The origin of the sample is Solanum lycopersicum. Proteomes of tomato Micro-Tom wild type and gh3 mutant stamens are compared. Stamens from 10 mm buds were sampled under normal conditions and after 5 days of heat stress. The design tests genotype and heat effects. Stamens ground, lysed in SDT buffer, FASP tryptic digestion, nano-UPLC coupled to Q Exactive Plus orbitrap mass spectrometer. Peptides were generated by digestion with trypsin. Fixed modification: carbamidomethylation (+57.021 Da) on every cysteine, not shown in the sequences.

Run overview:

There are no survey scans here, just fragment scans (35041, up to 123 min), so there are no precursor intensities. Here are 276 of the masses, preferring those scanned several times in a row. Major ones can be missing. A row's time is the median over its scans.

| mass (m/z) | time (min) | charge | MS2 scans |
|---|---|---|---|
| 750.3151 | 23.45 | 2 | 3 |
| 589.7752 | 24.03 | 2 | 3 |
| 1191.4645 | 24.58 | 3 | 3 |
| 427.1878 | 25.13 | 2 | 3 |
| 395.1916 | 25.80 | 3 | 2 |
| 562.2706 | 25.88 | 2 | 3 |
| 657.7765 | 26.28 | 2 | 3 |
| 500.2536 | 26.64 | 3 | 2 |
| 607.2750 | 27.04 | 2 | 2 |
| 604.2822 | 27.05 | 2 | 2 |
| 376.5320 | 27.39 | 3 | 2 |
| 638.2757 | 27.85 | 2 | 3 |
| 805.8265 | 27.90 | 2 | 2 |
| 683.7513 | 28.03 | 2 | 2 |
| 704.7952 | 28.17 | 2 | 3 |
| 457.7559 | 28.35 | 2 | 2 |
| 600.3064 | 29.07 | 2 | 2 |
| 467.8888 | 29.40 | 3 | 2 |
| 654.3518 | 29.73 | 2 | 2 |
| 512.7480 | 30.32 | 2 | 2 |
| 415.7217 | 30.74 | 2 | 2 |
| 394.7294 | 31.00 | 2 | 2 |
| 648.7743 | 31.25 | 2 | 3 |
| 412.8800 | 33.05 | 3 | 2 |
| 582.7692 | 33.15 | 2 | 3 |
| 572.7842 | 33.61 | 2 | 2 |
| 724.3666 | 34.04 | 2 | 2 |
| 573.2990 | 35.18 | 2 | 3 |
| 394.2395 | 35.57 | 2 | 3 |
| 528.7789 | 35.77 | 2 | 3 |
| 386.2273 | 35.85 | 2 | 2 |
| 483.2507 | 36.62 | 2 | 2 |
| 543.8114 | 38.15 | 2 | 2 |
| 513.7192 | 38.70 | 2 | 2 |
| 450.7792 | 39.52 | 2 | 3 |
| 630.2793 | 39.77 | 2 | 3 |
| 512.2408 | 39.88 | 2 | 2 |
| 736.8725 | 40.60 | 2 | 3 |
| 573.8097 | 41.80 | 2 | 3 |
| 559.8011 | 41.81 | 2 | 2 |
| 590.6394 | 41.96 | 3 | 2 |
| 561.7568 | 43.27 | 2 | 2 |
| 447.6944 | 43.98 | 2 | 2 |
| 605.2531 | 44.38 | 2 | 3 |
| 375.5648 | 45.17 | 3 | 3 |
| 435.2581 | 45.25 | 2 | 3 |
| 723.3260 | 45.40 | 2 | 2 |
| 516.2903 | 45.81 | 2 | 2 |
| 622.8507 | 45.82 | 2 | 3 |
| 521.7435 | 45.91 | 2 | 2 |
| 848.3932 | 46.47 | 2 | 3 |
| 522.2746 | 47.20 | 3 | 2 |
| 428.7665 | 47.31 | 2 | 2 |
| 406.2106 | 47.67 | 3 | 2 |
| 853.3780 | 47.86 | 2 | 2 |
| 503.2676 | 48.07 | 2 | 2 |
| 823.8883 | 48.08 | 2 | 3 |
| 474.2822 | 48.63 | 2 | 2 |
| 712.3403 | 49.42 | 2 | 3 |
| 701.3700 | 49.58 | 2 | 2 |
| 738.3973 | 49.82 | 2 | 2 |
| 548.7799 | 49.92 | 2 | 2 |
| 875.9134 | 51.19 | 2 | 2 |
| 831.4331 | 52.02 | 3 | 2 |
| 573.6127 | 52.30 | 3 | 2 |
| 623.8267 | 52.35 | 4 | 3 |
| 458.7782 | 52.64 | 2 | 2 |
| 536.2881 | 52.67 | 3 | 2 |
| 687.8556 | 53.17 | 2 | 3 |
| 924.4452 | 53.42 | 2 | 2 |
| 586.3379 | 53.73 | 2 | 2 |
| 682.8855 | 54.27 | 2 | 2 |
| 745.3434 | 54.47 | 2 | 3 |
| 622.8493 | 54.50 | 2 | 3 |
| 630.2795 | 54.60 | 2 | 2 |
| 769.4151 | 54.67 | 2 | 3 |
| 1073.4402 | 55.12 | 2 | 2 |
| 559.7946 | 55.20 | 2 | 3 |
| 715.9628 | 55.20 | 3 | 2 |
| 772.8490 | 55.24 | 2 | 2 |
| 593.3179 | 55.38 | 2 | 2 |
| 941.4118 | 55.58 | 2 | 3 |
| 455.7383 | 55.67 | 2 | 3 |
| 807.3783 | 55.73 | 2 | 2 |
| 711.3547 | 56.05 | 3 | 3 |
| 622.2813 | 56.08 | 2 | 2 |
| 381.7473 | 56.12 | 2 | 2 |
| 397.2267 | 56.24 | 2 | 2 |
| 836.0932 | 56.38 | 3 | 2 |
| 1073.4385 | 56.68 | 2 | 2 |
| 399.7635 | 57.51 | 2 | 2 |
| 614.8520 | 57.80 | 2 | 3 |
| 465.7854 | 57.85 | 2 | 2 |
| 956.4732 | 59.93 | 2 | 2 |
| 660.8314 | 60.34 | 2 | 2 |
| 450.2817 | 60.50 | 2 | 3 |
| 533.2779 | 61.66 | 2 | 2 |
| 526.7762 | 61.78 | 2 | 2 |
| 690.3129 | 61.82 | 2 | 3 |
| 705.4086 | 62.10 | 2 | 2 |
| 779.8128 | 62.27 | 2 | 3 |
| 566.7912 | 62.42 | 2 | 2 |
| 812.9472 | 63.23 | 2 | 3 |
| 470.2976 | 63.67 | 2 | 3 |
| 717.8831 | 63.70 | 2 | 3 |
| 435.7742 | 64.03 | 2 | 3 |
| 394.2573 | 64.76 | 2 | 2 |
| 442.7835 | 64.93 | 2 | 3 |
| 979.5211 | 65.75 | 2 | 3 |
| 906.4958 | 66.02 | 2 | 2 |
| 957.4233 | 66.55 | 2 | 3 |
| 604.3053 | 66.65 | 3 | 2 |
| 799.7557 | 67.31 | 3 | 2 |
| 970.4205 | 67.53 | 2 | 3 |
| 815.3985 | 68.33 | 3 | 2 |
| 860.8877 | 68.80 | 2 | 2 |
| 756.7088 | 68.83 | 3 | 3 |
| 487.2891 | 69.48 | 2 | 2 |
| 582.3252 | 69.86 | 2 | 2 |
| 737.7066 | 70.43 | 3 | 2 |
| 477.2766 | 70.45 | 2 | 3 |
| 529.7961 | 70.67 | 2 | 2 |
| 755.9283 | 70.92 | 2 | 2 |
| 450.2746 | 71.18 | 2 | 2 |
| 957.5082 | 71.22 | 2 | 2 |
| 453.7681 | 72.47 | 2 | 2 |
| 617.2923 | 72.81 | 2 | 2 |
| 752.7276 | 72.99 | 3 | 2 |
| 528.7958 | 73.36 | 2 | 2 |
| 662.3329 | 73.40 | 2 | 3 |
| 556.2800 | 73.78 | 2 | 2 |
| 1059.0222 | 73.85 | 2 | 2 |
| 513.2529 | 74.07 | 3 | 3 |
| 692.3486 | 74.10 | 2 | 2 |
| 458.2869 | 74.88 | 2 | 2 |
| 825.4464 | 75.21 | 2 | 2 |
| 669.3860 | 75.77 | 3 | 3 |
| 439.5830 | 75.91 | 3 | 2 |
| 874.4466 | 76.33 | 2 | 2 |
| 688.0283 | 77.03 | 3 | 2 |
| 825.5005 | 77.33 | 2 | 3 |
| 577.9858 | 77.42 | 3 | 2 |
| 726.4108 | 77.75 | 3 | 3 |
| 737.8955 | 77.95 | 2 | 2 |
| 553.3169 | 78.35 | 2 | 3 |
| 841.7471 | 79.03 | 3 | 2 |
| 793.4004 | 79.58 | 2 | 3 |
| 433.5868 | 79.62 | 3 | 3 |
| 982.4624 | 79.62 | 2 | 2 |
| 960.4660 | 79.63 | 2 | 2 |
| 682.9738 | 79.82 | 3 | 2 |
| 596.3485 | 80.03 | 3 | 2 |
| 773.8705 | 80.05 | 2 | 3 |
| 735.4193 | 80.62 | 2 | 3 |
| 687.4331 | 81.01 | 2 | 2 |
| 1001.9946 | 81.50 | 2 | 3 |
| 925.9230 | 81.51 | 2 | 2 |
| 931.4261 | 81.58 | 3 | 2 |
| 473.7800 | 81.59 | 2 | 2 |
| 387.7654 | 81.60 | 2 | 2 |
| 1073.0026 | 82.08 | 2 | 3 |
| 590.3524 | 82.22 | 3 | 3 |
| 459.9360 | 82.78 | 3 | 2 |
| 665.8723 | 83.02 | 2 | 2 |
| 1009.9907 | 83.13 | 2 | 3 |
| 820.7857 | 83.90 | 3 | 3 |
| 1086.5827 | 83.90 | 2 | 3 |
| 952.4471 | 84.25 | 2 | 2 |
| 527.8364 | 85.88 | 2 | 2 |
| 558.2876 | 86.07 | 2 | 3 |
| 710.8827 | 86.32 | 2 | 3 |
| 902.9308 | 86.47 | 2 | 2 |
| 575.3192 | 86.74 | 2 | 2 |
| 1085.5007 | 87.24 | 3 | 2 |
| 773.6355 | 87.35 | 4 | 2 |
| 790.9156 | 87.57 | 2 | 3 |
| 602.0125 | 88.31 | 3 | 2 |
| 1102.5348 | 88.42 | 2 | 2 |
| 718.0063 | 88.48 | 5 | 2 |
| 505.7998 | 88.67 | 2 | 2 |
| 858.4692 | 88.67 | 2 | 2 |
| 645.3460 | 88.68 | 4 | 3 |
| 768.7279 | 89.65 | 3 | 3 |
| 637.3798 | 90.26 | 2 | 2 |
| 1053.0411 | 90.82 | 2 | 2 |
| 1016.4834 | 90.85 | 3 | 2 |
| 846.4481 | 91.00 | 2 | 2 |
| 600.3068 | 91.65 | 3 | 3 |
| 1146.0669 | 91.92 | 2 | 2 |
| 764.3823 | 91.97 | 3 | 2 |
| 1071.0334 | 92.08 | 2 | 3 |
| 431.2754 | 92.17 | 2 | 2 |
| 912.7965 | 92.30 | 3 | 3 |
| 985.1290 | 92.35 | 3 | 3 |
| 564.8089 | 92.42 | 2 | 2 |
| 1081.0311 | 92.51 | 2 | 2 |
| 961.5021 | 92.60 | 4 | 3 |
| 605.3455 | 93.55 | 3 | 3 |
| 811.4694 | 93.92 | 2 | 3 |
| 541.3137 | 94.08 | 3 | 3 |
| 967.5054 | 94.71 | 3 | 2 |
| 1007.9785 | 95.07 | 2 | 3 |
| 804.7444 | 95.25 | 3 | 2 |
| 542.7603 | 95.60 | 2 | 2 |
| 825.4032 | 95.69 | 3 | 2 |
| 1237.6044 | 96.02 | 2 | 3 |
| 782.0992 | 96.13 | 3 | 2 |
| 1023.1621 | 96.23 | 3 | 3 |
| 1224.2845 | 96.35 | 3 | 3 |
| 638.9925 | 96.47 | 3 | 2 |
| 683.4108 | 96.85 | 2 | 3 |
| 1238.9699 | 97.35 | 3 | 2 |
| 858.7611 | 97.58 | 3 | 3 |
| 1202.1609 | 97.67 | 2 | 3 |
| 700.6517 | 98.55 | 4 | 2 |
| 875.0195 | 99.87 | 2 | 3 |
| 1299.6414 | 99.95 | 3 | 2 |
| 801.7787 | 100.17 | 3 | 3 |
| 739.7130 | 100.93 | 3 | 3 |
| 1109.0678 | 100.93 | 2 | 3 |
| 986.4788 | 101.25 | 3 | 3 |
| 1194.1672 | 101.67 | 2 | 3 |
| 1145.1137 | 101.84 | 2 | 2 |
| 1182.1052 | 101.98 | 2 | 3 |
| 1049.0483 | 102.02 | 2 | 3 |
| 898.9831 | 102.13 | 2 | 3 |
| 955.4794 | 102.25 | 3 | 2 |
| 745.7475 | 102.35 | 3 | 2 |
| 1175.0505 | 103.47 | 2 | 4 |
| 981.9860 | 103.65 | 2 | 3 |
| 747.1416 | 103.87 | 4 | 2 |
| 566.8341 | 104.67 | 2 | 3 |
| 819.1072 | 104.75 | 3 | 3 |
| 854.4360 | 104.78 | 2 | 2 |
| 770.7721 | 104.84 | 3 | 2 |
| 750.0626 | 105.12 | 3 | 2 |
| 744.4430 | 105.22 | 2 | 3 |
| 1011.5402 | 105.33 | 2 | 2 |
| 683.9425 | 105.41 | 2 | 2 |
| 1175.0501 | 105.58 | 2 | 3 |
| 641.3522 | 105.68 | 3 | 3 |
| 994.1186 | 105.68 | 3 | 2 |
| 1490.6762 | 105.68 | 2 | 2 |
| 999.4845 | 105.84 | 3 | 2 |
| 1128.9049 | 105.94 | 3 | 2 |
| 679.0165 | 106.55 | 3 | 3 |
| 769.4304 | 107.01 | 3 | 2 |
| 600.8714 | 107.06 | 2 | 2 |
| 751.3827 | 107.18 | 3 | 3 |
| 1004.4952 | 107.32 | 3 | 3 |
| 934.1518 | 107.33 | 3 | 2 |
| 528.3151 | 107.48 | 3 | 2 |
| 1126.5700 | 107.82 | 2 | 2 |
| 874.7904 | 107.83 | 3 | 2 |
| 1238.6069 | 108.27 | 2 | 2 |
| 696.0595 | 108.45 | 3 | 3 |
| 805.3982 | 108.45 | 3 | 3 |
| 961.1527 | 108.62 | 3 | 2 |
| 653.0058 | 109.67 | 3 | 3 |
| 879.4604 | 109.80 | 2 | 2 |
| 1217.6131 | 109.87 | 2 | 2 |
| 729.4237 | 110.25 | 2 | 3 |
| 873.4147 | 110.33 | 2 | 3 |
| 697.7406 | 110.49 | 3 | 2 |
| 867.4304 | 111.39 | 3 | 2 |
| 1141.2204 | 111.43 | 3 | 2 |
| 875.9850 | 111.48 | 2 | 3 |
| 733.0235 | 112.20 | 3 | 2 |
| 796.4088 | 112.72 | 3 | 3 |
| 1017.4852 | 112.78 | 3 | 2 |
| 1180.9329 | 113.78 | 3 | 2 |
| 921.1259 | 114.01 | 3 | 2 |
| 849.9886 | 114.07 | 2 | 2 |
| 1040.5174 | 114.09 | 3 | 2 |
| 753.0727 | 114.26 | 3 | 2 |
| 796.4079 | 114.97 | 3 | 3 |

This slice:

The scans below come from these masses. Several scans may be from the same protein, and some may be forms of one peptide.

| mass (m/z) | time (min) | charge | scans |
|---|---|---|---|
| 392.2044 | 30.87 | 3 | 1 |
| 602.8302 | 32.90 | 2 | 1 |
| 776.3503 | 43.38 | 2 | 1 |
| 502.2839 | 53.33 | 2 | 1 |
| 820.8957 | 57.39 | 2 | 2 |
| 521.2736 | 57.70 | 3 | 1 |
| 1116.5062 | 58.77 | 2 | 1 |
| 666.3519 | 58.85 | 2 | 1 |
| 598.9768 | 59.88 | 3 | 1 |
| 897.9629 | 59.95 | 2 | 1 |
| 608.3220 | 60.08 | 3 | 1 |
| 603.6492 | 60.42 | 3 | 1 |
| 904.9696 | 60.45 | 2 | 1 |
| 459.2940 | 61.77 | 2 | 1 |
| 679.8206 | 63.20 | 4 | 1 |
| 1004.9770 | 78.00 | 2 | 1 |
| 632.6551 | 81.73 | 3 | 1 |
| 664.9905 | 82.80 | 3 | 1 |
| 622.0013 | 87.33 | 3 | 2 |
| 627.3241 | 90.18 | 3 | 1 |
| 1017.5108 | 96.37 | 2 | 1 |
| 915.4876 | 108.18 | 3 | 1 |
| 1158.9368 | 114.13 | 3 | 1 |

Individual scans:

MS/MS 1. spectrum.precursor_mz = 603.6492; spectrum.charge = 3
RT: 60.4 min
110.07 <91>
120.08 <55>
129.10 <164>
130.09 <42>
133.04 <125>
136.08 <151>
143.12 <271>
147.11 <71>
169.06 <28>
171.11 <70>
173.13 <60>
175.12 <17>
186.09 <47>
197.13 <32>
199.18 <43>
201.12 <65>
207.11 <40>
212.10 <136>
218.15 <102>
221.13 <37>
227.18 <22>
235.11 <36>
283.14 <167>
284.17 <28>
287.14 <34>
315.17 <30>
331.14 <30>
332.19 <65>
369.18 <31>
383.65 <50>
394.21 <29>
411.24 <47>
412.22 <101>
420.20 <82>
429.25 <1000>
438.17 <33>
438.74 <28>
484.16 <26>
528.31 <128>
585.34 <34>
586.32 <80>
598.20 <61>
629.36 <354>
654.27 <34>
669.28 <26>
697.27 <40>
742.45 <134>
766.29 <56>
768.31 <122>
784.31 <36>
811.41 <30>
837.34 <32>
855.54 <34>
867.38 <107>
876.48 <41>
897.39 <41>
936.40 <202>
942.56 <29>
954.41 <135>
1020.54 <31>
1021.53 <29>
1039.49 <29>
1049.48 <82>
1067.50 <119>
Possible identities:
1. GLCADHNVSLITVPNAK (almost certain, 99%)
Protein: 40S ribosomal protein S12 (LOC101247070, A0A3Q7FAA3)
Annotated peaks: 110.07 Imm-H, 129.10 y(1)-H2O, 130.09 y(1)-NH3, 133.04 Imm-C(cam), 143.12 a(2), 147.11 y(1), 171.11 b(2), 186.09 internal NA, 197.13 internal VP, 199.18 internal LI-CO, 201.12 y(2)-NH3, 212.10 internal PN, 218.15 y(2), 227.18 internal LI, 283.14 internal PNA, 315.17 y(3)-NH3, 331.14 b(3), 332.19 y(3), 411.24 y(4)-H2O, 412.22 y(4)-NH3, 429.25 y(4), 438.17 internal ADHN, 484.16 internal CADH, 528.31 y(5), 629.36 y(6), 654.27 b(6), 742.45 y(7), 768.31 b(7), 811.41 y(15)-NH3^2, 855.54 y(8), 867.38 b(8), 936.40 b(9)-H2O, 942.56 y(9), 954.41 b(9), 1039.49 a(10), 1049.48 b(10)-H2O, 1067.50 b(10)

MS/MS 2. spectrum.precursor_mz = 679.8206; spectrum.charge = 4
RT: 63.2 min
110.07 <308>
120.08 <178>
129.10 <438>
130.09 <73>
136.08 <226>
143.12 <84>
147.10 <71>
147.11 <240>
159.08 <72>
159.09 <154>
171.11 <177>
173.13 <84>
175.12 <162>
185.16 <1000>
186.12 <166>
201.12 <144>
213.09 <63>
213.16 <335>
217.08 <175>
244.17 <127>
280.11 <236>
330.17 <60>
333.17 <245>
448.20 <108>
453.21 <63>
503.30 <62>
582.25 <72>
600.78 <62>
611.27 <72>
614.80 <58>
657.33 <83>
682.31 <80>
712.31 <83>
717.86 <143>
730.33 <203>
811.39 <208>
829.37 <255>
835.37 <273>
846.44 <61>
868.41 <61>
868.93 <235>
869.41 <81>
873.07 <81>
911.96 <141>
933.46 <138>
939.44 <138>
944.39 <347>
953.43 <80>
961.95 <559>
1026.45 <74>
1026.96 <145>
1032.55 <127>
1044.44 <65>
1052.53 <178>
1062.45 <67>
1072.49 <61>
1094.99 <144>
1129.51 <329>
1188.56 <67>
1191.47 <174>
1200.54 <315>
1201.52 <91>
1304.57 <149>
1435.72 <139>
Possible identities:
1. VLDTVHETYDTELAGKDFAYDGEK (almost certain, 99%)
Protein: AGO4A (AGO4A, K4AT92)
Annotated peaks: 110.07 Imm-H, 120.08 Imm-F, 129.10 y(1)-H2O, 130.09 y(1)-NH3, 136.08 Imm-Y, 147.11 y(1), 173.13 internal TV-CO, 185.16 a(2), 186.12 internal GK, 201.12 internal TV, 213.16 b(2), 217.08 internal DT, 330.17 internal LDT, 333.17 y(3), 448.20 y(4), 453.21 internal DTVH, 600.78 y(11)^2, 611.27 y(5), 657.33 y(12)^2, 682.31 y(6), 730.33 y(19)^3, 829.37 y(7), 835.37 y(22)^3, 873.07 y(23)^3, 944.39 y(8), 953.43 y(17)-NH3^2, 961.95 y(17)^2, 1026.45 y(18)^2, 1026.96 y(18)^2 iso1, 1072.49 y(9), 1094.99 y(19)^2, 1129.51 y(10), 1200.54 y(11)

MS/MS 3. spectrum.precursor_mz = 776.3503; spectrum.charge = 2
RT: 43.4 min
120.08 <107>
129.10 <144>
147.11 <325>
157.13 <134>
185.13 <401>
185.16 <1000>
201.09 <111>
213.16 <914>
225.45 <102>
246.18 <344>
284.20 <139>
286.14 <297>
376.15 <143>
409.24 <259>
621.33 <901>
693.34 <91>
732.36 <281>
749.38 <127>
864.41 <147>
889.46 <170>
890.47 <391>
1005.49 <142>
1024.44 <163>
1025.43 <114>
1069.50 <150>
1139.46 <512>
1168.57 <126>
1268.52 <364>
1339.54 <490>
Possible identities:
1. VLAEDCDQPDYVK (almost certain, 99%)
Protein: 40S ribosomal protein S12 (LOC101247070, A0A3Q7FAA3)
Annotated peaks: 129.10 y(1)-H2O, 147.11 y(1), 157.13 internal LA-CO, 185.13 internal LA, 185.16 a(2), 201.09 internal AE, 213.16 b(2), 246.18 y(2), 284.20 b(3), 376.15 internal PDY, 409.24 y(3), 621.33 y(5), 732.36 y(6)-NH3, 749.38 y(6), 864.41 y(7), 1024.44 y(8), 1139.46 y(9), 1268.52 y(10), 1339.54 y(11)

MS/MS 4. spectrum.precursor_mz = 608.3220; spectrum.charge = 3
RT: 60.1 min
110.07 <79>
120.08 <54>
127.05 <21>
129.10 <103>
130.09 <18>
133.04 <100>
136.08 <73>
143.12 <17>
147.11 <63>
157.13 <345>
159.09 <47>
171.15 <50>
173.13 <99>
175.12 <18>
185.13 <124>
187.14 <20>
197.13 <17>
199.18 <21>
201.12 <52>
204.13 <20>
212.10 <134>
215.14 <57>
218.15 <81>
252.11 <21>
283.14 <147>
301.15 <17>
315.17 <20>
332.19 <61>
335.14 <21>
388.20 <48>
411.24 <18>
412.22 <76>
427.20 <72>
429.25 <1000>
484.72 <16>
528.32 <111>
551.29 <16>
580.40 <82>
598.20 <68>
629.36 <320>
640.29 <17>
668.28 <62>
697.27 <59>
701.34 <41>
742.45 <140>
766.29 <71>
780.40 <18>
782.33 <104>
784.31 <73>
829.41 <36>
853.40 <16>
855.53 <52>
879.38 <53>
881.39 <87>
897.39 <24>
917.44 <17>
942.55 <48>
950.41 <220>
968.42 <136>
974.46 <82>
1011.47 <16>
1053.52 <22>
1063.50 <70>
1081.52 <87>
Possible identities:
1. ALCADHNVSLITVPNAK (almost certain, 99%)
Protein: a variant or close relative of 40S ribosomal protein S12 (LOC101247070, A0A3Q7FAA3)
Annotated peaks: 110.07 Imm-H, 129.10 y(1)-H2O, 130.09 y(1)-NH3, 133.04 Imm-C(cam), 147.11 y(1), 157.13 a(2), 185.13 b(2), 187.14 internal IT-CO, 197.13 internal VP, 201.12 y(2)-NH3, 212.10 internal PN, 215.14 internal IT, 218.15 y(2), 252.11 internal HN, 283.14 internal PNA, 301.15 internal NVS, 315.17 y(3)-NH3, 332.19 y(3), 411.24 y(4)-H2O, 412.22 y(4)-NH3, 429.25 y(4), 484.72 b(9)^2, 528.32 y(5), 629.36 y(6), 640.29 a(6), 668.28 b(6), 742.45 y(7), 782.33 b(7), 853.40 a(8), 855.53 y(8), 881.39 b(8), 942.55 y(9), 950.41 b(9)-H2O, 968.42 b(9), 1053.52 a(10), 1063.50 b(10)-H2O, 1081.52 b(10)

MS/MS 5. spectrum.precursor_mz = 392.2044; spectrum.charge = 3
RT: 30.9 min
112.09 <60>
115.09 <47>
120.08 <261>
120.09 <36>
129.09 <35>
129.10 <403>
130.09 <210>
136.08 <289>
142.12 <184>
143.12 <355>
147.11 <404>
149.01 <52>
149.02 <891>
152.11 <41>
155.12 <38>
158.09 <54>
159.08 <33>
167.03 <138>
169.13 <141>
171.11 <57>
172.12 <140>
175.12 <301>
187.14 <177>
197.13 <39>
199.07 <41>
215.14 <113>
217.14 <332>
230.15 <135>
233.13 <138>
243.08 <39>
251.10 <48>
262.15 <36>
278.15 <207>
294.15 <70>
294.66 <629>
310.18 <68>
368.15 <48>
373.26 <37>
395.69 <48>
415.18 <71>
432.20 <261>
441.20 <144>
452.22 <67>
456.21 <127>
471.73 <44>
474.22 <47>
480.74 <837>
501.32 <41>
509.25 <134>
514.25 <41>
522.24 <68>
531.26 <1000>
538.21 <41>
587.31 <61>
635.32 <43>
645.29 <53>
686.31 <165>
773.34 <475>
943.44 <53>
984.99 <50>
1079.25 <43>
Possible identities:
1. ITGLSDRPCR (almost certain, 99%)
Protein: AGO4A (AGO4A, K4AT92)
Annotated peaks: 112.09 Imm-R-NH3, 143.12 internal GL-CO, 158.09 y(1)-NH3, 159.08 internal TG, 171.11 internal GL, 175.12 y(1), 187.14 a(2), 197.13 b(2)-H2O, 215.14 b(2), 294.66 y(4)^2, 395.69 y(6)^2, 415.18 y(3)-NH3, 432.20 y(3), 452.22 y(7)^2, 471.73 y(8)-H2O^2, 480.74 y(8)^2, 531.26 y(9)^2, 587.31 b(6), 686.31 y(5)-NH3, 773.34 y(6)-NH3, 943.44 y(8)-NH3

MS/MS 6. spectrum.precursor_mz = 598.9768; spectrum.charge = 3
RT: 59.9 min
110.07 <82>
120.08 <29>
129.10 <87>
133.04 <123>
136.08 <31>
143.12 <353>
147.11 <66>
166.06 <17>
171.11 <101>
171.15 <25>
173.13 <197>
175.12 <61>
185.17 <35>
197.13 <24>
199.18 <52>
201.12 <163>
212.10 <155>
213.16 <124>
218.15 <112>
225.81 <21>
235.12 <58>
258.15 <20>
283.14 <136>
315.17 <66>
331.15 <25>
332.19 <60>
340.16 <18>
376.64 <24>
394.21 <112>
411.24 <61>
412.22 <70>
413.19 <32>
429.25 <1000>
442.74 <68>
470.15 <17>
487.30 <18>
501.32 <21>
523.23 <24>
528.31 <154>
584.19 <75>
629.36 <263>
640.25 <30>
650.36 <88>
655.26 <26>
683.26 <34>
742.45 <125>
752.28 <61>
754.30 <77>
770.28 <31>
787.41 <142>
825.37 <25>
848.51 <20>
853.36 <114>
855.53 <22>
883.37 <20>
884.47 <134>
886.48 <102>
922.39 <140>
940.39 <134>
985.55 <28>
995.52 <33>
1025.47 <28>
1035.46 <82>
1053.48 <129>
Possible identities:
1. GLCGDHNVSLITVPNAK (almost certain, 99%)
Protein: a variant or close relative of 40S ribosomal protein S12 (LOC101247070, A0A3Q7FAA3)
Annotated peaks: 110.07 Imm-H, 129.10 y(1)-H2O, 133.04 Imm-C(cam), 143.12 a(2), 147.11 y(1), 171.11 b(2), 197.13 internal VP, 201.12 y(2)-NH3, 212.10 internal PN, 218.15 y(2), 283.14 internal PNA, 315.17 y(3)-NH3, 331.15 b(3), 332.19 y(3), 411.24 y(4)-H2O, 412.22 y(4)-NH3, 429.25 y(4), 470.15 internal CGDH, 528.31 y(5), 629.36 y(6), 640.25 b(6), 742.45 y(7), 754.30 b(7), 825.37 a(8), 853.36 b(8), 855.53 y(8), 922.39 b(9)-H2O, 940.39 b(9), 1035.46 b(10)-H2O, 1053.48 b(10)
Probably mixed in: VLVVGGGDGGVLR, charge 2, m/z 599.35; its peaks: 175.12 y(1), 213.16 b(2), 501.32 y(5), 787.41 y(9), 886.48 y(10), 985.55 y(11)

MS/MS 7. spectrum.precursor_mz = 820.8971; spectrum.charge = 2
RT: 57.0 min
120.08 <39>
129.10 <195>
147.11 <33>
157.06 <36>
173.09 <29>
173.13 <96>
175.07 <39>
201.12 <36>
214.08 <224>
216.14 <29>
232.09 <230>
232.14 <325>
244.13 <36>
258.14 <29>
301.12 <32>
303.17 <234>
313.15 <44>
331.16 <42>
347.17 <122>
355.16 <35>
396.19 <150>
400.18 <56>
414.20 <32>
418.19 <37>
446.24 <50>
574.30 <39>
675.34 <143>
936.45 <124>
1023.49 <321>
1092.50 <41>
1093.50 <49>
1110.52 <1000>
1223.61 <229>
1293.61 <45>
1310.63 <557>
Possible identities:
1. SSGVSISSNFTQVDGR (almost certain, 99%)
Protein: a variant or close relative of AGO4A (AGO4A, K4AT92)
Annotated peaks: 120.08 Imm-F, 157.06 b(2)-H2O, 173.13 internal SI-CO, 175.07 b(2), 201.12 internal SI, 214.08 b(3)-H2O, 232.09 b(3), 232.14 y(2), 244.13 internal SGV, 303.17 a(4), 313.15 b(4)-H2O, 331.16 b(4), 347.17 y(3), 400.18 b(5)-H2O, 418.19 b(5), 446.24 y(4), 574.30 y(5), 675.34 y(6), 936.45 y(8), 1023.49 y(9), 1092.50 y(10)-H2O, 1093.50 y(10)-NH3, 1110.52 y(10), 1223.61 y(11), 1293.61 y(12)-NH3, 1310.63 y(12)

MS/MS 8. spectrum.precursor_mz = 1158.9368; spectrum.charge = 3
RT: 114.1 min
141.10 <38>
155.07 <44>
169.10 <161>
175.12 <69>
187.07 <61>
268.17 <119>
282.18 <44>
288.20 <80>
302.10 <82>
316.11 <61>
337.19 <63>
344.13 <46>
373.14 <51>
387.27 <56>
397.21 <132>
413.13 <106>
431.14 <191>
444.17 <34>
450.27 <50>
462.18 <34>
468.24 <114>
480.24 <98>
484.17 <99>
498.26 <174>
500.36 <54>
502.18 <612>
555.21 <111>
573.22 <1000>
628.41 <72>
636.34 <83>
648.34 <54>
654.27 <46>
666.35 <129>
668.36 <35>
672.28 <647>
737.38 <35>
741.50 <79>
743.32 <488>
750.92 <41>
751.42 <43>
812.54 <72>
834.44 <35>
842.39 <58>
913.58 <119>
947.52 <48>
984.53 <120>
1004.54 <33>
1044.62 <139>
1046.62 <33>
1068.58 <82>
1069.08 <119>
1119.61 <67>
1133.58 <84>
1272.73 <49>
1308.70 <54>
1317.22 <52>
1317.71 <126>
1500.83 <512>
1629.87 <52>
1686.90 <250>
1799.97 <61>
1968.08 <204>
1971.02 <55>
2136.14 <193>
Possible identities:
1. (ac)-SGEDAAVAVPAVETPAPALGEPMDIMTALQLVLR (almost certain, 99%)
Protein: 40S ribosomal protein S12 (LOC101247070, A0A3Q7FAA3)
Annotated peaks: 141.10 internal PA-CO, 169.10 internal PA, 175.12 y(1), 187.07 b(2), 268.17 internal AVP, 282.18 internal PAL, 288.20 y(2), 302.10 internal GED, 316.11 b(3), 337.19 internal PAPA, 344.13 internal PMD, 373.14 internal GEDA, 387.27 y(3), 397.21 internal PAVE, 413.13 b(4)-H2O, 431.14 b(4), 450.27 internal PAPAL, 468.24 internal PALGE, 484.17 b(5)-H2O, 498.26 internal PAVET, 500.36 y(4), 502.18 b(5), 555.21 b(6)-H2O, 573.22 b(6), 628.41 y(5), 654.27 b(7)-H2O, 672.28 b(7), 741.50 y(6), 743.32 b(8), 750.92 y(13)^2, 751.42 y(13)^2 iso1, 812.54 y(7), 842.39 b(9), 913.58 y(8), 984.53 y(18)^2, 1044.62 y(9), 1068.58 y(20)^2, 1069.08 y(20)^2 iso1, 1272.73 y(11), 1308.70 y(25)-NH3^2, 1317.22 y(25)^2, 1317.71 y(25)^2 iso1, 1500.83 y(13), 1629.87 y(14), 1686.90 y(15), 1799.97 y(16), 1968.08 y(18), 2136.14 y(20)

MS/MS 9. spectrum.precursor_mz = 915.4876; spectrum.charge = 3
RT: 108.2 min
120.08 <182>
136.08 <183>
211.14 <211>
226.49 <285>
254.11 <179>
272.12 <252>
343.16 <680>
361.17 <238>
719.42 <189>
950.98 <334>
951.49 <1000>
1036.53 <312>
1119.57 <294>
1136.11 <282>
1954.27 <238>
Possible identities:
1. STTAISIVAPISYAHLAATQVGQWMK (about even, 60%)
Protein: a variant or close relative of AGO4A (AGO4A, K4AT92), if the peptide is right
Annotated peaks: 136.08 Imm-Y, 211.14 internal PI, 272.12 b(3)-H2O, 343.16 b(4)-H2O, 361.17 b(4), 950.98 y(17)^2, 1119.57 y(10), 1136.11 y(21)^2

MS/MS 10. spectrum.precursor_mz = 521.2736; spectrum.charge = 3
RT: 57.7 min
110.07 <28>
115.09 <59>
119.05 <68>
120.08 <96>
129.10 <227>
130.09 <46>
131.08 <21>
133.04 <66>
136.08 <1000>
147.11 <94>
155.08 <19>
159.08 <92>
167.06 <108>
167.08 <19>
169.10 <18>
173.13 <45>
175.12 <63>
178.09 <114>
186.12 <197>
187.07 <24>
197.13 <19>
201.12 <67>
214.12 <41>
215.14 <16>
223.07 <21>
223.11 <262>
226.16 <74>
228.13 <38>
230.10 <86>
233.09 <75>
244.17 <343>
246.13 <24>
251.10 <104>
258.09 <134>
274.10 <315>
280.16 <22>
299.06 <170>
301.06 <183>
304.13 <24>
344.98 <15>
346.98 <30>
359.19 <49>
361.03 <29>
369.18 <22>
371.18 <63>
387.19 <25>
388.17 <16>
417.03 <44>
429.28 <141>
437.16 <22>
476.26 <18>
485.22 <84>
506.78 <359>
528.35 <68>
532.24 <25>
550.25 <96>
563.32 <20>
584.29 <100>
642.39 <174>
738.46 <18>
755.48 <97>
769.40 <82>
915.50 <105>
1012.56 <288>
Possible identities:
1. YSADLPCLNVGKPK (about even, 50%)
2. YSADLPCINVGKPK (about even, 50%)
I/L variants: identical fragment masses.
Protein: AGO4A (AGO4A, K4AT92)
Annotated peaks, assuming the first: 129.10 y(1)-H2O, 130.09 y(1)-NH3, 131.08 internal SA-CO, 133.04 Imm-C(cam), 136.08 Imm-Y, 147.11 y(1), 159.08 internal SA, 186.12 internal GK, 187.07 internal AD, 214.12 internal NV, 223.11 a(2), 226.16 y(2)-H2O, 228.13 internal LN, 230.10 internal PC-CO, 233.09 b(2)-H2O, 244.17 y(2), 251.10 b(2), 258.09 internal PC, 274.10 internal SAD, 304.13 b(3)-H2O, 371.18 internal LPC, 387.19 internal SADL, 388.17 internal CLN, 429.28 y(4), 437.16 b(4), 485.22 internal PCLN, 506.78 y(9)^2, 528.35 y(5), 532.24 b(5)-H2O, 550.25 b(5), 563.32 y(10)^2, 642.39 y(6), 738.46 y(7)-NH3, 755.48 y(7), 915.50 y(8), 1012.56 y(9)

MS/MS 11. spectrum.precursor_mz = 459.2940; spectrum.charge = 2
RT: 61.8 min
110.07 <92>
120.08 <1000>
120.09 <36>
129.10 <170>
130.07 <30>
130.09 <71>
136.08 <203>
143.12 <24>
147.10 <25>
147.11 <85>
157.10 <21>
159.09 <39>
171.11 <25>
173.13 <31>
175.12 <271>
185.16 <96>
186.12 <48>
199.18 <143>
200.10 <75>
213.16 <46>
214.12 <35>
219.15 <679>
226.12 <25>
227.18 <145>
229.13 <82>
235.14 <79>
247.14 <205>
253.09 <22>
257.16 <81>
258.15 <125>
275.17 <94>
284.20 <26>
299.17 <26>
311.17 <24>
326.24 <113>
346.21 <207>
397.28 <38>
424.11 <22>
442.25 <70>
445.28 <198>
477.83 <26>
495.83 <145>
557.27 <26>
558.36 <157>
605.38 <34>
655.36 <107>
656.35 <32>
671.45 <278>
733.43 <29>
Possible identities:
1. FVIIVAQK (almost certain, 99%)
Protein: a variant or close relative of AGO4A (AGO4A, K4AT92)
Annotated peaks: 120.08 Imm-F, 129.10 y(1)-H2O, 130.09 y(1)-NH3, 143.12 internal VA-CO, 147.11 y(1), 171.11 internal VA, 185.16 internal VI-CO, 199.18 internal II-CO, 200.10 internal AQ, 213.16 internal VI, 219.15 a(2), 227.18 internal II, 229.13 b(2)-H2O, 247.14 b(2), 257.16 y(2)-H2O, 258.15 y(2)-NH3, 275.17 y(2), 284.20 internal IVA, 299.17 internal VAQ, 326.24 internal VII, 346.21 y(3), 397.28 internal IIVA, 445.28 y(4), 558.36 y(5), 671.45 y(6)

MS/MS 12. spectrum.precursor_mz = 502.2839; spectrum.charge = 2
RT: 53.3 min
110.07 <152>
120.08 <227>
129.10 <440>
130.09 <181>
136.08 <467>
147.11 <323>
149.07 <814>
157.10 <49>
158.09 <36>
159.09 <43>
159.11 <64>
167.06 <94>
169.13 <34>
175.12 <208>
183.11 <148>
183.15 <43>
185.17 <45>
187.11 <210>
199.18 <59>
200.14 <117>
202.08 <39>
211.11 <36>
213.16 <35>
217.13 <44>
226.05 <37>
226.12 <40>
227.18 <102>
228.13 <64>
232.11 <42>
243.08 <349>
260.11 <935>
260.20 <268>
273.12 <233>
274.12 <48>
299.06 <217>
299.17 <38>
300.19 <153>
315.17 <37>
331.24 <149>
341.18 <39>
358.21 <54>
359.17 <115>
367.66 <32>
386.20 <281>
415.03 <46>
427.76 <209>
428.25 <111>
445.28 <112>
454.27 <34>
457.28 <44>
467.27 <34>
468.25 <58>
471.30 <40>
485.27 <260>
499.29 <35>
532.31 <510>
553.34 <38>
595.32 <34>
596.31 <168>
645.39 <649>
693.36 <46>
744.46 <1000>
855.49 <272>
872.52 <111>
Possible identities:
1. MQVLSNALK (almost certain, 99%)
Protein: AGO4A (AGO4A, K4AT92)
Annotated peaks: 129.10 y(1)-H2O, 130.09 y(1)-NH3, 147.11 y(1), 185.17 internal VL-CO, 200.14 internal QV-CO, 202.08 internal SN, 213.16 internal VL, 228.13 internal QV, 232.11 a(2), 243.08 b(2)-NH3, 260.11 b(2), 260.20 y(2), 273.12 internal SNA, 299.17 internal NAL, 300.19 internal VLS, 315.17 internal LSN, 331.24 y(3), 359.17 b(3), 386.20 internal LSNA, 427.76 y(8)-H2O^2, 428.25 y(4)-NH3, 445.28 y(4), 532.31 y(5), 645.39 y(6), 744.46 y(7), 855.49 y(8)-NH3, 872.52 y(8)

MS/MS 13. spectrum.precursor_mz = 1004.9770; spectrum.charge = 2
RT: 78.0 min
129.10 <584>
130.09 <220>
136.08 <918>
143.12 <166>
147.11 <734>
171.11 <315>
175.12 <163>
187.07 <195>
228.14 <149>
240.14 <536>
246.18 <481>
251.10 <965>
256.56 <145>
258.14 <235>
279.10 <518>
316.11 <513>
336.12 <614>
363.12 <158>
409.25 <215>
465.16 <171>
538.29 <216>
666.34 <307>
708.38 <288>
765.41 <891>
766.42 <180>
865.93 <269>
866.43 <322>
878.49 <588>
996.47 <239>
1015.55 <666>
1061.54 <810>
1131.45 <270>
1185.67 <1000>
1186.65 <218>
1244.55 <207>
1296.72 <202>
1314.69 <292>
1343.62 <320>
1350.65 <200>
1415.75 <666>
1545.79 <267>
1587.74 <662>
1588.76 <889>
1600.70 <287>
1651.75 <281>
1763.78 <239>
Possible identities:
1. DYGEETEGLHIVQEYVK (almost certain, 99%)
Protein: 40S ribosomal protein S12 (LOC101247070, A0A3Q7FAA3)
Annotated peaks: 129.10 y(1)-H2O, 130.09 y(1)-NH3, 136.08 Imm-Y, 143.12 internal GL-CO, 147.11 y(1), 171.11 internal GL, 187.07 internal GE, 228.14 internal VQ, 246.18 y(2), 251.10 a(2), 279.10 b(2), 316.11 internal GEE, 336.12 b(3), 409.25 y(3), 465.16 b(4), 538.29 y(4), 666.34 y(5), 708.38 y(12)^2, 765.41 y(6), 865.93 y(15)^2, 866.43 y(15)^2 iso1, 878.49 y(7), 996.47 prec-NH3^2, 1015.55 y(8), 1131.45 b(10), 1185.67 y(10), 1244.55 b(11), 1314.69 y(11), 1343.62 b(12), 1415.75 y(12), 1600.70 b(14), 1763.78 b(15)

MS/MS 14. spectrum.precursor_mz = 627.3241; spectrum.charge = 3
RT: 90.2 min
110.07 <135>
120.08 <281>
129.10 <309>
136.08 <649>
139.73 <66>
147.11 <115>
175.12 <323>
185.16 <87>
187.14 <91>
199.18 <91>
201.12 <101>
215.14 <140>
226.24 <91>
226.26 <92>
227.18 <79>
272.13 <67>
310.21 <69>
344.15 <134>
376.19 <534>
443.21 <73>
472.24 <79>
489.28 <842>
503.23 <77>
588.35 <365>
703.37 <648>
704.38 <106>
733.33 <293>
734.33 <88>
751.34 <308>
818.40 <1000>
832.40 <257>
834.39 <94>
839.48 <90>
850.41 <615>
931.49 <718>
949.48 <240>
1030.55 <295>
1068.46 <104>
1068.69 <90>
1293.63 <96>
Possible identities:
1. NKMEFTVVLDDVISNR (almost certain, 98%)
Protein: AGO4A (AGO4A, K4AT92)
Annotated peaks: 120.08 Imm-F, 175.12 y(1), 201.12 internal TV, 272.13 y(2)-NH3, 344.15 internal LDD, 376.19 y(3), 443.21 internal VLDD, 489.28 y(4), 503.23 b(4), 588.35 y(5), 703.37 y(6), 733.33 b(6)-H2O, 734.33 b(6)-NH3, 751.34 b(6), 818.40 y(7), 832.40 b(7)-H2O, 850.41 b(7), 931.49 y(8), 949.48 b(8), 1030.55 y(9)

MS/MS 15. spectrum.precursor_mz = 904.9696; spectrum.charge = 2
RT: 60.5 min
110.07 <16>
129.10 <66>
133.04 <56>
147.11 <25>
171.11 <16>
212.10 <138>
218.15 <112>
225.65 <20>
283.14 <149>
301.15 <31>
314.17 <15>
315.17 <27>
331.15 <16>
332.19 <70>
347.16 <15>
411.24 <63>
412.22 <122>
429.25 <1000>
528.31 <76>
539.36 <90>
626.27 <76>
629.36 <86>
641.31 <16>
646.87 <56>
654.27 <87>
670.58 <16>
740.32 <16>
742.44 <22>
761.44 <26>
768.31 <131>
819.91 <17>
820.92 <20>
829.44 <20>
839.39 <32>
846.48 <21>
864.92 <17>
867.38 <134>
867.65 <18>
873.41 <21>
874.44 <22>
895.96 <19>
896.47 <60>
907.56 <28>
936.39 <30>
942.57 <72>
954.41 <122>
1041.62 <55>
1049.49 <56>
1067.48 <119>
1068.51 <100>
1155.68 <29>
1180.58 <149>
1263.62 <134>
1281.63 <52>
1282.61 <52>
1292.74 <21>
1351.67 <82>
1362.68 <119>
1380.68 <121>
The same neutral mass as scan 1, in a different charge state and at about the same time. The peaks in common include that scan's y(1), y(2), y(3), y(4), y(5), y(6), y(7) and y(9).
Possible identities:
1. GLCADHNVSLITVPNAK (almost certain, 99%)
Protein: 40S ribosomal protein S12 (LOC101247070, A0A3Q7FAA3)
Annotated peaks: 110.07 Imm-H, 129.10 y(1)-H2O, 133.04 Imm-C(cam), 147.11 y(1), 171.11 b(2), 212.10 internal PN, 218.15 y(2), 283.14 internal PNA, 301.15 internal NVS, 315.17 y(3)-NH3, 331.15 b(3), 332.19 y(3), 411.24 y(4)-H2O, 412.22 y(4)-NH3, 429.25 y(4), 528.31 y(5), 626.27 a(6), 629.36 y(6), 641.31 b(12)^2, 646.87 y(12)^2, 654.27 b(6), 742.44 y(7), 768.31 b(7), 819.91 y(15)^2, 839.39 a(8), 867.38 b(8), 895.96 prec-H2O^2, 896.47 prec-NH3^2, 936.39 b(9)-H2O, 942.57 y(9), 954.41 b(9), 1041.62 y(10), 1049.49 b(10)-H2O, 1067.48 b(10), 1155.68 y(11), 1180.58 b(11), 1263.62 b(12)-H2O, 1281.63 b(12), 1292.74 y(12), 1362.68 b(13)-H2O, 1380.68 b(13)

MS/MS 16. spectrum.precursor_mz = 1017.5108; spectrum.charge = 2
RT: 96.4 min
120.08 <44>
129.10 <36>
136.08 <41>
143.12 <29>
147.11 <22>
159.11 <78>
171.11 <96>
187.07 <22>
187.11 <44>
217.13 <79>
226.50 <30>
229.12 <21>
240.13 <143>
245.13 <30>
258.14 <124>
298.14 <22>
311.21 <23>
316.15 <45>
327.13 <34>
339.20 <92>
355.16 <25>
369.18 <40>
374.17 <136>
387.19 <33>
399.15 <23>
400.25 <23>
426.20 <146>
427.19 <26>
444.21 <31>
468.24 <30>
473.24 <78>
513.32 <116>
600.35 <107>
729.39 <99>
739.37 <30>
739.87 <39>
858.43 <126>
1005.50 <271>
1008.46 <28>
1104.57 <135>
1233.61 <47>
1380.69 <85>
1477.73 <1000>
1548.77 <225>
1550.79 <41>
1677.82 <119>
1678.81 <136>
Possible identities:
1. GISVEAPFEVFEESPQLR (almost certain, 99%)
Protein: a variant or close relative of AGO4A (AGO4A, K4AT92)
Annotated peaks: 120.08 Imm-F, 143.12 a(2), 159.11 internal SV-CO, 171.11 b(2), 187.11 internal SV, 217.13 internal PF-CO, 229.12 internal VE, 240.13 b(3)-H2O, 245.13 internal PF, 258.14 b(3), 298.14 internal EAP, 316.15 internal SVE, 339.20 b(4)-H2O, 374.17 internal PFE, 387.19 internal SVEA, 468.24 b(5)-H2O, 473.24 internal PFEV, 513.32 y(4), 600.35 y(5), 729.39 y(6), 739.37 y(12)^2, 739.87 y(12)^2 iso1, 858.43 y(7), 1005.50 y(8), 1104.57 y(9), 1233.61 y(10), 1380.69 y(11), 1477.73 y(12), 1548.77 y(13), 1677.82 y(14), 1678.81 y(14) iso1

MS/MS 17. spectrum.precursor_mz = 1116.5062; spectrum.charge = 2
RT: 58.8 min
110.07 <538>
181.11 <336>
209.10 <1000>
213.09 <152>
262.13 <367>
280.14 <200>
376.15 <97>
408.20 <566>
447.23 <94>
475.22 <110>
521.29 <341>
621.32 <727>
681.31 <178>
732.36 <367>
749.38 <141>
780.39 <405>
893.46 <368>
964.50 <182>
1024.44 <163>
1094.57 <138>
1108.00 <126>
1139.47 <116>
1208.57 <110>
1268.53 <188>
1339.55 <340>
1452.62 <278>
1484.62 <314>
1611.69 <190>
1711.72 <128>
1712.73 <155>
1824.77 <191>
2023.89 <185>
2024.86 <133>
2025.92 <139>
Against scan 3, the neutral mass is about 680.31 Da heavier. Recurring here: scan 3's y(5), y(6), y(8), y(9), y(10) and y(11). Shifted by that mass: that scan's b(2) to 893.46 (b(8) here), b(3) to 964.50 (b(9) here).
Possible identities:
1. HAAQLCVLAEDCDQPDYVK (almost certain, 99%)
Protein: 40S ribosomal protein S12 (LOC101247070, A0A3Q7FAA3)
Annotated peaks: 110.07 Imm-H, 181.11 a(2), 209.10 b(2), 213.09 internal PD, 262.13 b(3)-H2O, 280.14 b(3), 376.15 internal PDY, 408.20 b(4), 475.22 internal PDYV, 521.29 b(5), 621.32 y(5), 681.31 b(6), 732.36 y(6)-NH3, 749.38 y(6), 780.39 b(7), 893.46 b(8), 964.50 b(9), 1024.44 y(8), 1108.00 prec-NH3^2, 1139.47 y(9), 1208.57 b(11), 1268.53 y(10), 1339.55 y(11), 1452.62 y(12), 1611.69 b(14), 1711.72 y(14), 1712.73 y(14) iso1, 2023.89 y(17)

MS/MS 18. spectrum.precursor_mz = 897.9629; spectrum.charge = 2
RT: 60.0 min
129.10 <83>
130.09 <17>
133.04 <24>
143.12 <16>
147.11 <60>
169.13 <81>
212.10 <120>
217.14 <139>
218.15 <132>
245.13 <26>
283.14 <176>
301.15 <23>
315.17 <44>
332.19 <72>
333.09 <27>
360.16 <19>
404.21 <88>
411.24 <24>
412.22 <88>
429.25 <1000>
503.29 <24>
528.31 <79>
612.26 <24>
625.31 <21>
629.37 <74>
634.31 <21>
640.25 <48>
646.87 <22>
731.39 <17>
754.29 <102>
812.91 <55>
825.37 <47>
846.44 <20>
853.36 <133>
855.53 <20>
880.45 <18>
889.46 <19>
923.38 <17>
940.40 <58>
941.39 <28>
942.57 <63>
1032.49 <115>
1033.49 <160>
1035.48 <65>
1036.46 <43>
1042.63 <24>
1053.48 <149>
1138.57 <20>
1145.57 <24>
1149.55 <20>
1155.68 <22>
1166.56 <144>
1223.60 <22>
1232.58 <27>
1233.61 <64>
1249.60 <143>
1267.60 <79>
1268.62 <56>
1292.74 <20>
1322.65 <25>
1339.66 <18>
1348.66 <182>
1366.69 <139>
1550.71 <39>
Same neutral mass as scan 6, at another charge and at about the same time. Recurring here: that scan's b(10), y(1), y(2), y(3), y(4), y(5), y(6) and y(8).
Possible identities:
1. GLCGDHNVSLITVPNAK (almost certain, 99%)
Protein: a variant or close relative of 40S ribosomal protein S12 (LOC101247070, A0A3Q7FAA3)
Annotated peaks: 129.10 y(1)-H2O, 130.09 y(1)-NH3, 133.04 Imm-C(cam), 143.12 a(2), 147.11 y(1), 212.10 internal PN, 218.15 y(2), 283.14 internal PNA, 301.15 internal NVS, 315.17 y(3)-NH3, 332.19 y(3), 333.09 internal CGD, 411.24 y(4)-H2O, 412.22 y(4)-NH3, 429.25 y(4), 528.31 y(5), 612.26 a(6), 625.31 b(12)-H2O^2, 629.37 y(6), 634.31 b(12)^2, 640.25 b(6), 646.87 y(12)^2, 754.29 b(7), 812.91 y(15)^2, 825.37 a(8), 853.36 b(8), 855.53 y(8), 889.46 prec-NH3^2, 923.38 b(9)-NH3, 940.40 b(9), 942.57 y(9), 1035.48 b(10)-H2O, 1036.46 b(10)-NH3, 1053.48 b(10), 1138.57 a(11), 1149.55 b(11)-NH3, 1155.68 y(11), 1166.56 b(11), 1249.60 b(12)-H2O, 1267.60 b(12), 1292.74 y(12), 1348.66 b(13)-H2O, 1366.69 b(13)
Probably mixed in: IMDSDSIGEDDIVGEAK, charge 2, m/z 897.41; its peaks: 245.13 b(2), 360.16 b(3), 404.21 y(4), 503.29 y(5), 731.39 y(7), 1032.49 y(10), 1145.57 y(11)

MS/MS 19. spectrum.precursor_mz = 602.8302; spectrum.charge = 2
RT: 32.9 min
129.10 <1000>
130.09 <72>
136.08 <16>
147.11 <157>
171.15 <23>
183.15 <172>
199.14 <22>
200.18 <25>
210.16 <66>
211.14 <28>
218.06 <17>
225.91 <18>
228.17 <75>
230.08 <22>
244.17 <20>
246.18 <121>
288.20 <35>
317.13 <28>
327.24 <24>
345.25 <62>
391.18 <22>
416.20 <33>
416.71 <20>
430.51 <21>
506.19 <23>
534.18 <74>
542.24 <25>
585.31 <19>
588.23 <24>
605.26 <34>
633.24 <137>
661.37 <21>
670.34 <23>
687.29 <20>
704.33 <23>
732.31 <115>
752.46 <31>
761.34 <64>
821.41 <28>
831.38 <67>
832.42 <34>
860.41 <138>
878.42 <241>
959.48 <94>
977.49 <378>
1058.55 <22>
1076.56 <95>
Possible identities:
1. KVVGCGCVVVK (almost certain, 99%)
Protein: 40S ribosomal protein S12 (LOC101247070, A0A3Q7FAA3)
Annotated peaks: 129.10 y(1)-H2O, 130.09 y(1)-NH3, 147.11 y(1), 171.15 internal VV-CO, 199.14 internal VV, 200.18 a(2), 210.16 b(2)-H2O, 211.14 b(2)-NH3, 218.06 internal GC, 228.17 b(2), 246.18 y(2), 317.13 internal VGC, 327.24 b(3), 345.25 y(3), 416.20 internal VVGC, 661.37 y(6), 761.34 b(7), 832.42 a(8), 860.41 b(8), 878.42 y(8), 959.48 b(9), 977.49 y(9), 1058.55 b(10), 1076.56 y(10)

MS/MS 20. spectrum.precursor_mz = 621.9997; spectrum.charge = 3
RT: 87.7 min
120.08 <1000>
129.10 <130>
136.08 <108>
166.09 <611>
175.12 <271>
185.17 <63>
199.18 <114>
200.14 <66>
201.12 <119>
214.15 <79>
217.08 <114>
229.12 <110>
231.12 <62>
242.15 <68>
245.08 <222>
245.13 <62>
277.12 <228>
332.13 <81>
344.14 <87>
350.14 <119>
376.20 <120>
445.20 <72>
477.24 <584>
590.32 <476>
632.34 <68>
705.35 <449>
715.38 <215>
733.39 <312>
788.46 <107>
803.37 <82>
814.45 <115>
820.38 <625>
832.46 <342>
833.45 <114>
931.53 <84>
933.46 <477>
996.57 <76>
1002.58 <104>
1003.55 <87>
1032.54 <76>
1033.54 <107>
Possible identities:
1. NKLEFTVVLDDITSNR (almost certain, 98%)
Protein: a variant or close relative of AGO4A (AGO4A, K4AT92)
Annotated peaks: 120.08 Imm-F, 175.12 y(1), 201.12 internal TV, 229.12 internal LD, 277.12 internal EF, 344.14 internal LDD, 376.20 y(3), 477.24 y(4), 590.32 y(5), 632.34 b(5), 705.35 y(6), 715.38 b(6)-H2O, 733.39 b(6), 814.45 b(7)-H2O, 820.38 y(7), 832.46 b(7), 931.53 b(8), 933.46 y(8), 1032.54 y(9)

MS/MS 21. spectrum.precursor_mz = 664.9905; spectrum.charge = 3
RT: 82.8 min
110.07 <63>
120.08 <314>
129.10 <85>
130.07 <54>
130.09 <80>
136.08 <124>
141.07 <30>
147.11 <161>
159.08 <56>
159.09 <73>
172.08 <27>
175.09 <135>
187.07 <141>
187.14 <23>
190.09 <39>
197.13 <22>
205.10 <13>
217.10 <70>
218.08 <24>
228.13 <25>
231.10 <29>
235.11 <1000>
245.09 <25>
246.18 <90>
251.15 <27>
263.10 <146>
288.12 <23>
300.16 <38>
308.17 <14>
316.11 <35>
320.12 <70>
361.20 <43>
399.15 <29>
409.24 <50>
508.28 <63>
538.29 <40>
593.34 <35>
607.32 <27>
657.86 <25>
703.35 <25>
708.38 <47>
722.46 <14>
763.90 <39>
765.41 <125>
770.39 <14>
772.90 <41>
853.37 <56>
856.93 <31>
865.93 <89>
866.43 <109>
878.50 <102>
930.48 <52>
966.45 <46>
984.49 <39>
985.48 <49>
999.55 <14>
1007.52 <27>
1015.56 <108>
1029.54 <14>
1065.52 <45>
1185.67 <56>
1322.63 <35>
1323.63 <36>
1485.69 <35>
Possible identities:
1. DFGEETEGLHIVQEYVK (almost certain, 99%)
Protein: a variant or close relative of 40S ribosomal protein S12 (LOC101247070, A0A3Q7FAA3)
Annotated peaks: 110.07 Imm-H, 120.08 Imm-F, 129.10 y(1)-H2O, 130.09 y(1)-NH3, 136.08 Imm-Y, 147.11 y(1), 159.08 internal GE-CO, 187.07 internal GE, 205.10 internal FG, 228.13 internal VQ, 231.10 internal ET, 235.11 a(2), 245.09 b(2)-H2O, 246.18 y(2), 251.15 internal LH, 263.10 b(2), 288.12 internal TEG, 300.16 internal EGL, 308.17 internal GLH, 316.11 internal GEE, 320.12 b(3), 409.24 y(3), 508.28 y(8)^2, 538.29 y(4), 593.34 y(10)^2, 657.86 y(11)^2, 708.38 y(12)^2, 763.90 y(13)-H2O^2, 765.41 y(6), 772.90 y(13)^2, 856.93 y(15)-H2O^2, 865.93 y(15)^2, 866.43 y(15)^2 iso1, 878.50 y(7), 1015.56 y(8), 1185.67 y(10)

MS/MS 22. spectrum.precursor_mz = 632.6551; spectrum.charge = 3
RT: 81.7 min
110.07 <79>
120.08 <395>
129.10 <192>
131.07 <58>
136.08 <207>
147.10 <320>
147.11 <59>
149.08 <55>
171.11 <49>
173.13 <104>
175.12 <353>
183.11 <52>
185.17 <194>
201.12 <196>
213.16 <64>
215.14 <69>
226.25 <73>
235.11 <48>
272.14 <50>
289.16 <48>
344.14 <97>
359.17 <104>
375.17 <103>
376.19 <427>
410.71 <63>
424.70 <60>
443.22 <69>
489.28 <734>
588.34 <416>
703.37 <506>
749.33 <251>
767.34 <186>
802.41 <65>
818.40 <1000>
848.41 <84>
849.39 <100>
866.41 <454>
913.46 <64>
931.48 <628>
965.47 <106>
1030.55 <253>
Compared with scan 14, the neutral mass is about 15.99 Da heavier. Shared peaks include scan 14's y(1), y(3), y(4), y(5), y(6), y(7), y(8) and y(9). Shifted by that mass: that scan's b(6) to 767.34, b(7) to 866.41, b(8) to 965.47.
Possible identities:
1. NKM(ox)EFTVVLDDVISNR (almost certain, 98%)
Protein: AGO4A (AGO4A, K4AT92)
Annotated peaks: 120.08 Imm-F, 173.13 internal TV-CO, 175.12 y(1), 183.11 internal TV-H2O, 185.17 internal VL-CO, 201.12 internal TV, 213.16 internal VL, 272.14 y(2)-NH3, 289.16 y(2), 344.14 internal LDD, 359.17 y(3)-NH3, 375.17 b(6)-H2O^2, 376.19 y(3), 424.70 b(7)-H2O^2, 489.28 y(4), 588.34 y(5), 703.37 y(6), 749.33 b(6)-H2O, 767.34 b(6), 802.41 b(7)-CH4SO, 818.40 y(7), 866.41 b(7), 931.48 y(8), 965.47 b(8), 1030.55 y(9)

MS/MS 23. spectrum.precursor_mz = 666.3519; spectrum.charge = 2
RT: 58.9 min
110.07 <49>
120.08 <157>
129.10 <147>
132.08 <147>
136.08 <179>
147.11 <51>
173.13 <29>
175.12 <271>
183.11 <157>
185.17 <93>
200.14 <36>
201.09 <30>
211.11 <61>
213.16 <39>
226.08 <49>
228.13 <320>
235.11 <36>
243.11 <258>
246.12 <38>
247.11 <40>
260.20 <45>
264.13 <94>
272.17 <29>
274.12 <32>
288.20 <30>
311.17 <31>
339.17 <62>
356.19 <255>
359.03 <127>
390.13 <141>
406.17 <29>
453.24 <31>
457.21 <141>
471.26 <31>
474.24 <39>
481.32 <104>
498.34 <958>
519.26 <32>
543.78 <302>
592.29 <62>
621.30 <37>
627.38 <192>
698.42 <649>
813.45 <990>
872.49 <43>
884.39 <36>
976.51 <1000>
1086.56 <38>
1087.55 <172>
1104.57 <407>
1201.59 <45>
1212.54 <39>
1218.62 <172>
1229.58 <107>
Possible identities:
1. INQYDAEPLLR (almost certain, 99%)
Protein: AGO4A (AGO4A, K4AT92)
Annotated peaks: 136.08 Imm-Y, 175.12 y(1), 200.14 a(2), 201.09 internal AE, 211.11 b(2)-NH3, 228.13 b(2), 243.11 internal NQ, 288.20 y(2), 339.17 b(3)-NH3, 356.19 b(3), 406.17 internal NQY, 481.32 y(4)-NH3, 498.34 y(4), 519.26 b(4), 543.78 y(9)-H2O^2, 627.38 y(5), 698.42 y(6), 813.45 y(7), 976.51 y(8), 1086.56 y(9)-H2O, 1087.55 y(9)-NH3, 1104.57 y(9), 1201.59 y(10)-NH3, 1218.62 y(10)

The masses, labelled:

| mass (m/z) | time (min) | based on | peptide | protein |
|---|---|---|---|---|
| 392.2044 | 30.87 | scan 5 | ITGLSDRPCR | AGO4A |
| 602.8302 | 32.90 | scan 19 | KVVGCGCVVVK | 40S ribosomal protein S12 (A0A3Q7FAA3) |
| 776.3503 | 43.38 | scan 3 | VLAEDCDQPDYVK | 40S ribosomal protein S12 (A0A3Q7FAA3) |
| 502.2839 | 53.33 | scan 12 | MQVLSNALK | AGO4A |
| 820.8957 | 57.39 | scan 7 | SSGVSISSNFTQVDGR | a variant or close relative of AGO4A |
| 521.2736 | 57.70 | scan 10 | YSADLPCLNVGKPK (I or L uncertain) | AGO4A |
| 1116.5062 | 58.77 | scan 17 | HAAQLCVLAEDCDQPDYVK | 40S ribosomal protein S12 (A0A3Q7FAA3) |
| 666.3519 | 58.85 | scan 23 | INQYDAEPLLR | AGO4A |
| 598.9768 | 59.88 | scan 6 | GLCGDHNVSLITVPNAK | a variant or close relative of 40S ribosomal protein S12 (A0A3Q7FAA3) |
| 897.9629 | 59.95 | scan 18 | GLCGDHNVSLITVPNAK | a variant or close relative of 40S ribosomal protein S12 (A0A3Q7FAA3) |
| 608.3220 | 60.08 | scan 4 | ALCADHNVSLITVPNAK | a variant or close relative of 40S ribosomal protein S12 (A0A3Q7FAA3) |
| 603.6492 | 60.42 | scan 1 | GLCADHNVSLITVPNAK | 40S ribosomal protein S12 (A0A3Q7FAA3) |
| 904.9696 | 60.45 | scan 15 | GLCADHNVSLITVPNAK | 40S ribosomal protein S12 (A0A3Q7FAA3) |
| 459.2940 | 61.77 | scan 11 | FVIIVAQK | a variant or close relative of AGO4A |
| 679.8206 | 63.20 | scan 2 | VLDTVHETYDTELAGKDFAYDGEK | AGO4A |
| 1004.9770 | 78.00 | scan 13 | DYGEETEGLHIVQEYVK | 40S ribosomal protein S12 (A0A3Q7FAA3) |
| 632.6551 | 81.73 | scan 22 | NKM(ox)EFTVVLDDVISNR | AGO4A |
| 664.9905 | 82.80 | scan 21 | DFGEETEGLHIVQEYVK | a variant or close relative of 40S ribosomal protein S12 (A0A3Q7FAA3) |
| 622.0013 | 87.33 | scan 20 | NKLEFTVVLDDITSNR | a variant or close relative of AGO4A |
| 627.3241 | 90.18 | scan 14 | NKMEFTVVLDDVISNR | AGO4A |
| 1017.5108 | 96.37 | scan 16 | GISVEAPFEVFEESPQLR | a variant or close relative of AGO4A |
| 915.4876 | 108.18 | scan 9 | STTAISIVAPISYAHLAATQVGQWMK (uncertain) | a variant or close relative of AGO4A, if the peptide is right |
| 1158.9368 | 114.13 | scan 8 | (ac)-SGEDAAVAVPAVETPAPALGEPMDIMTALQLVLR | 40S ribosomal protein S12 (A0A3Q7FAA3) |

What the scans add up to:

- Scans 1, 3, 4, 6, 8, 13, 15, 17, 18, 19 and 21: 9 peptides of 40S ribosomal protein S12 (LOC101247070, A0A3Q7FAA3) or of its close relatives.
- Scans 2, 5, 7, 10, 11, 12, 14, 16, 20, 22 and 23: 10 peptides of AGO4A (AGO4A, K4AT92) or of its close relatives. Scan 9 may belong here too.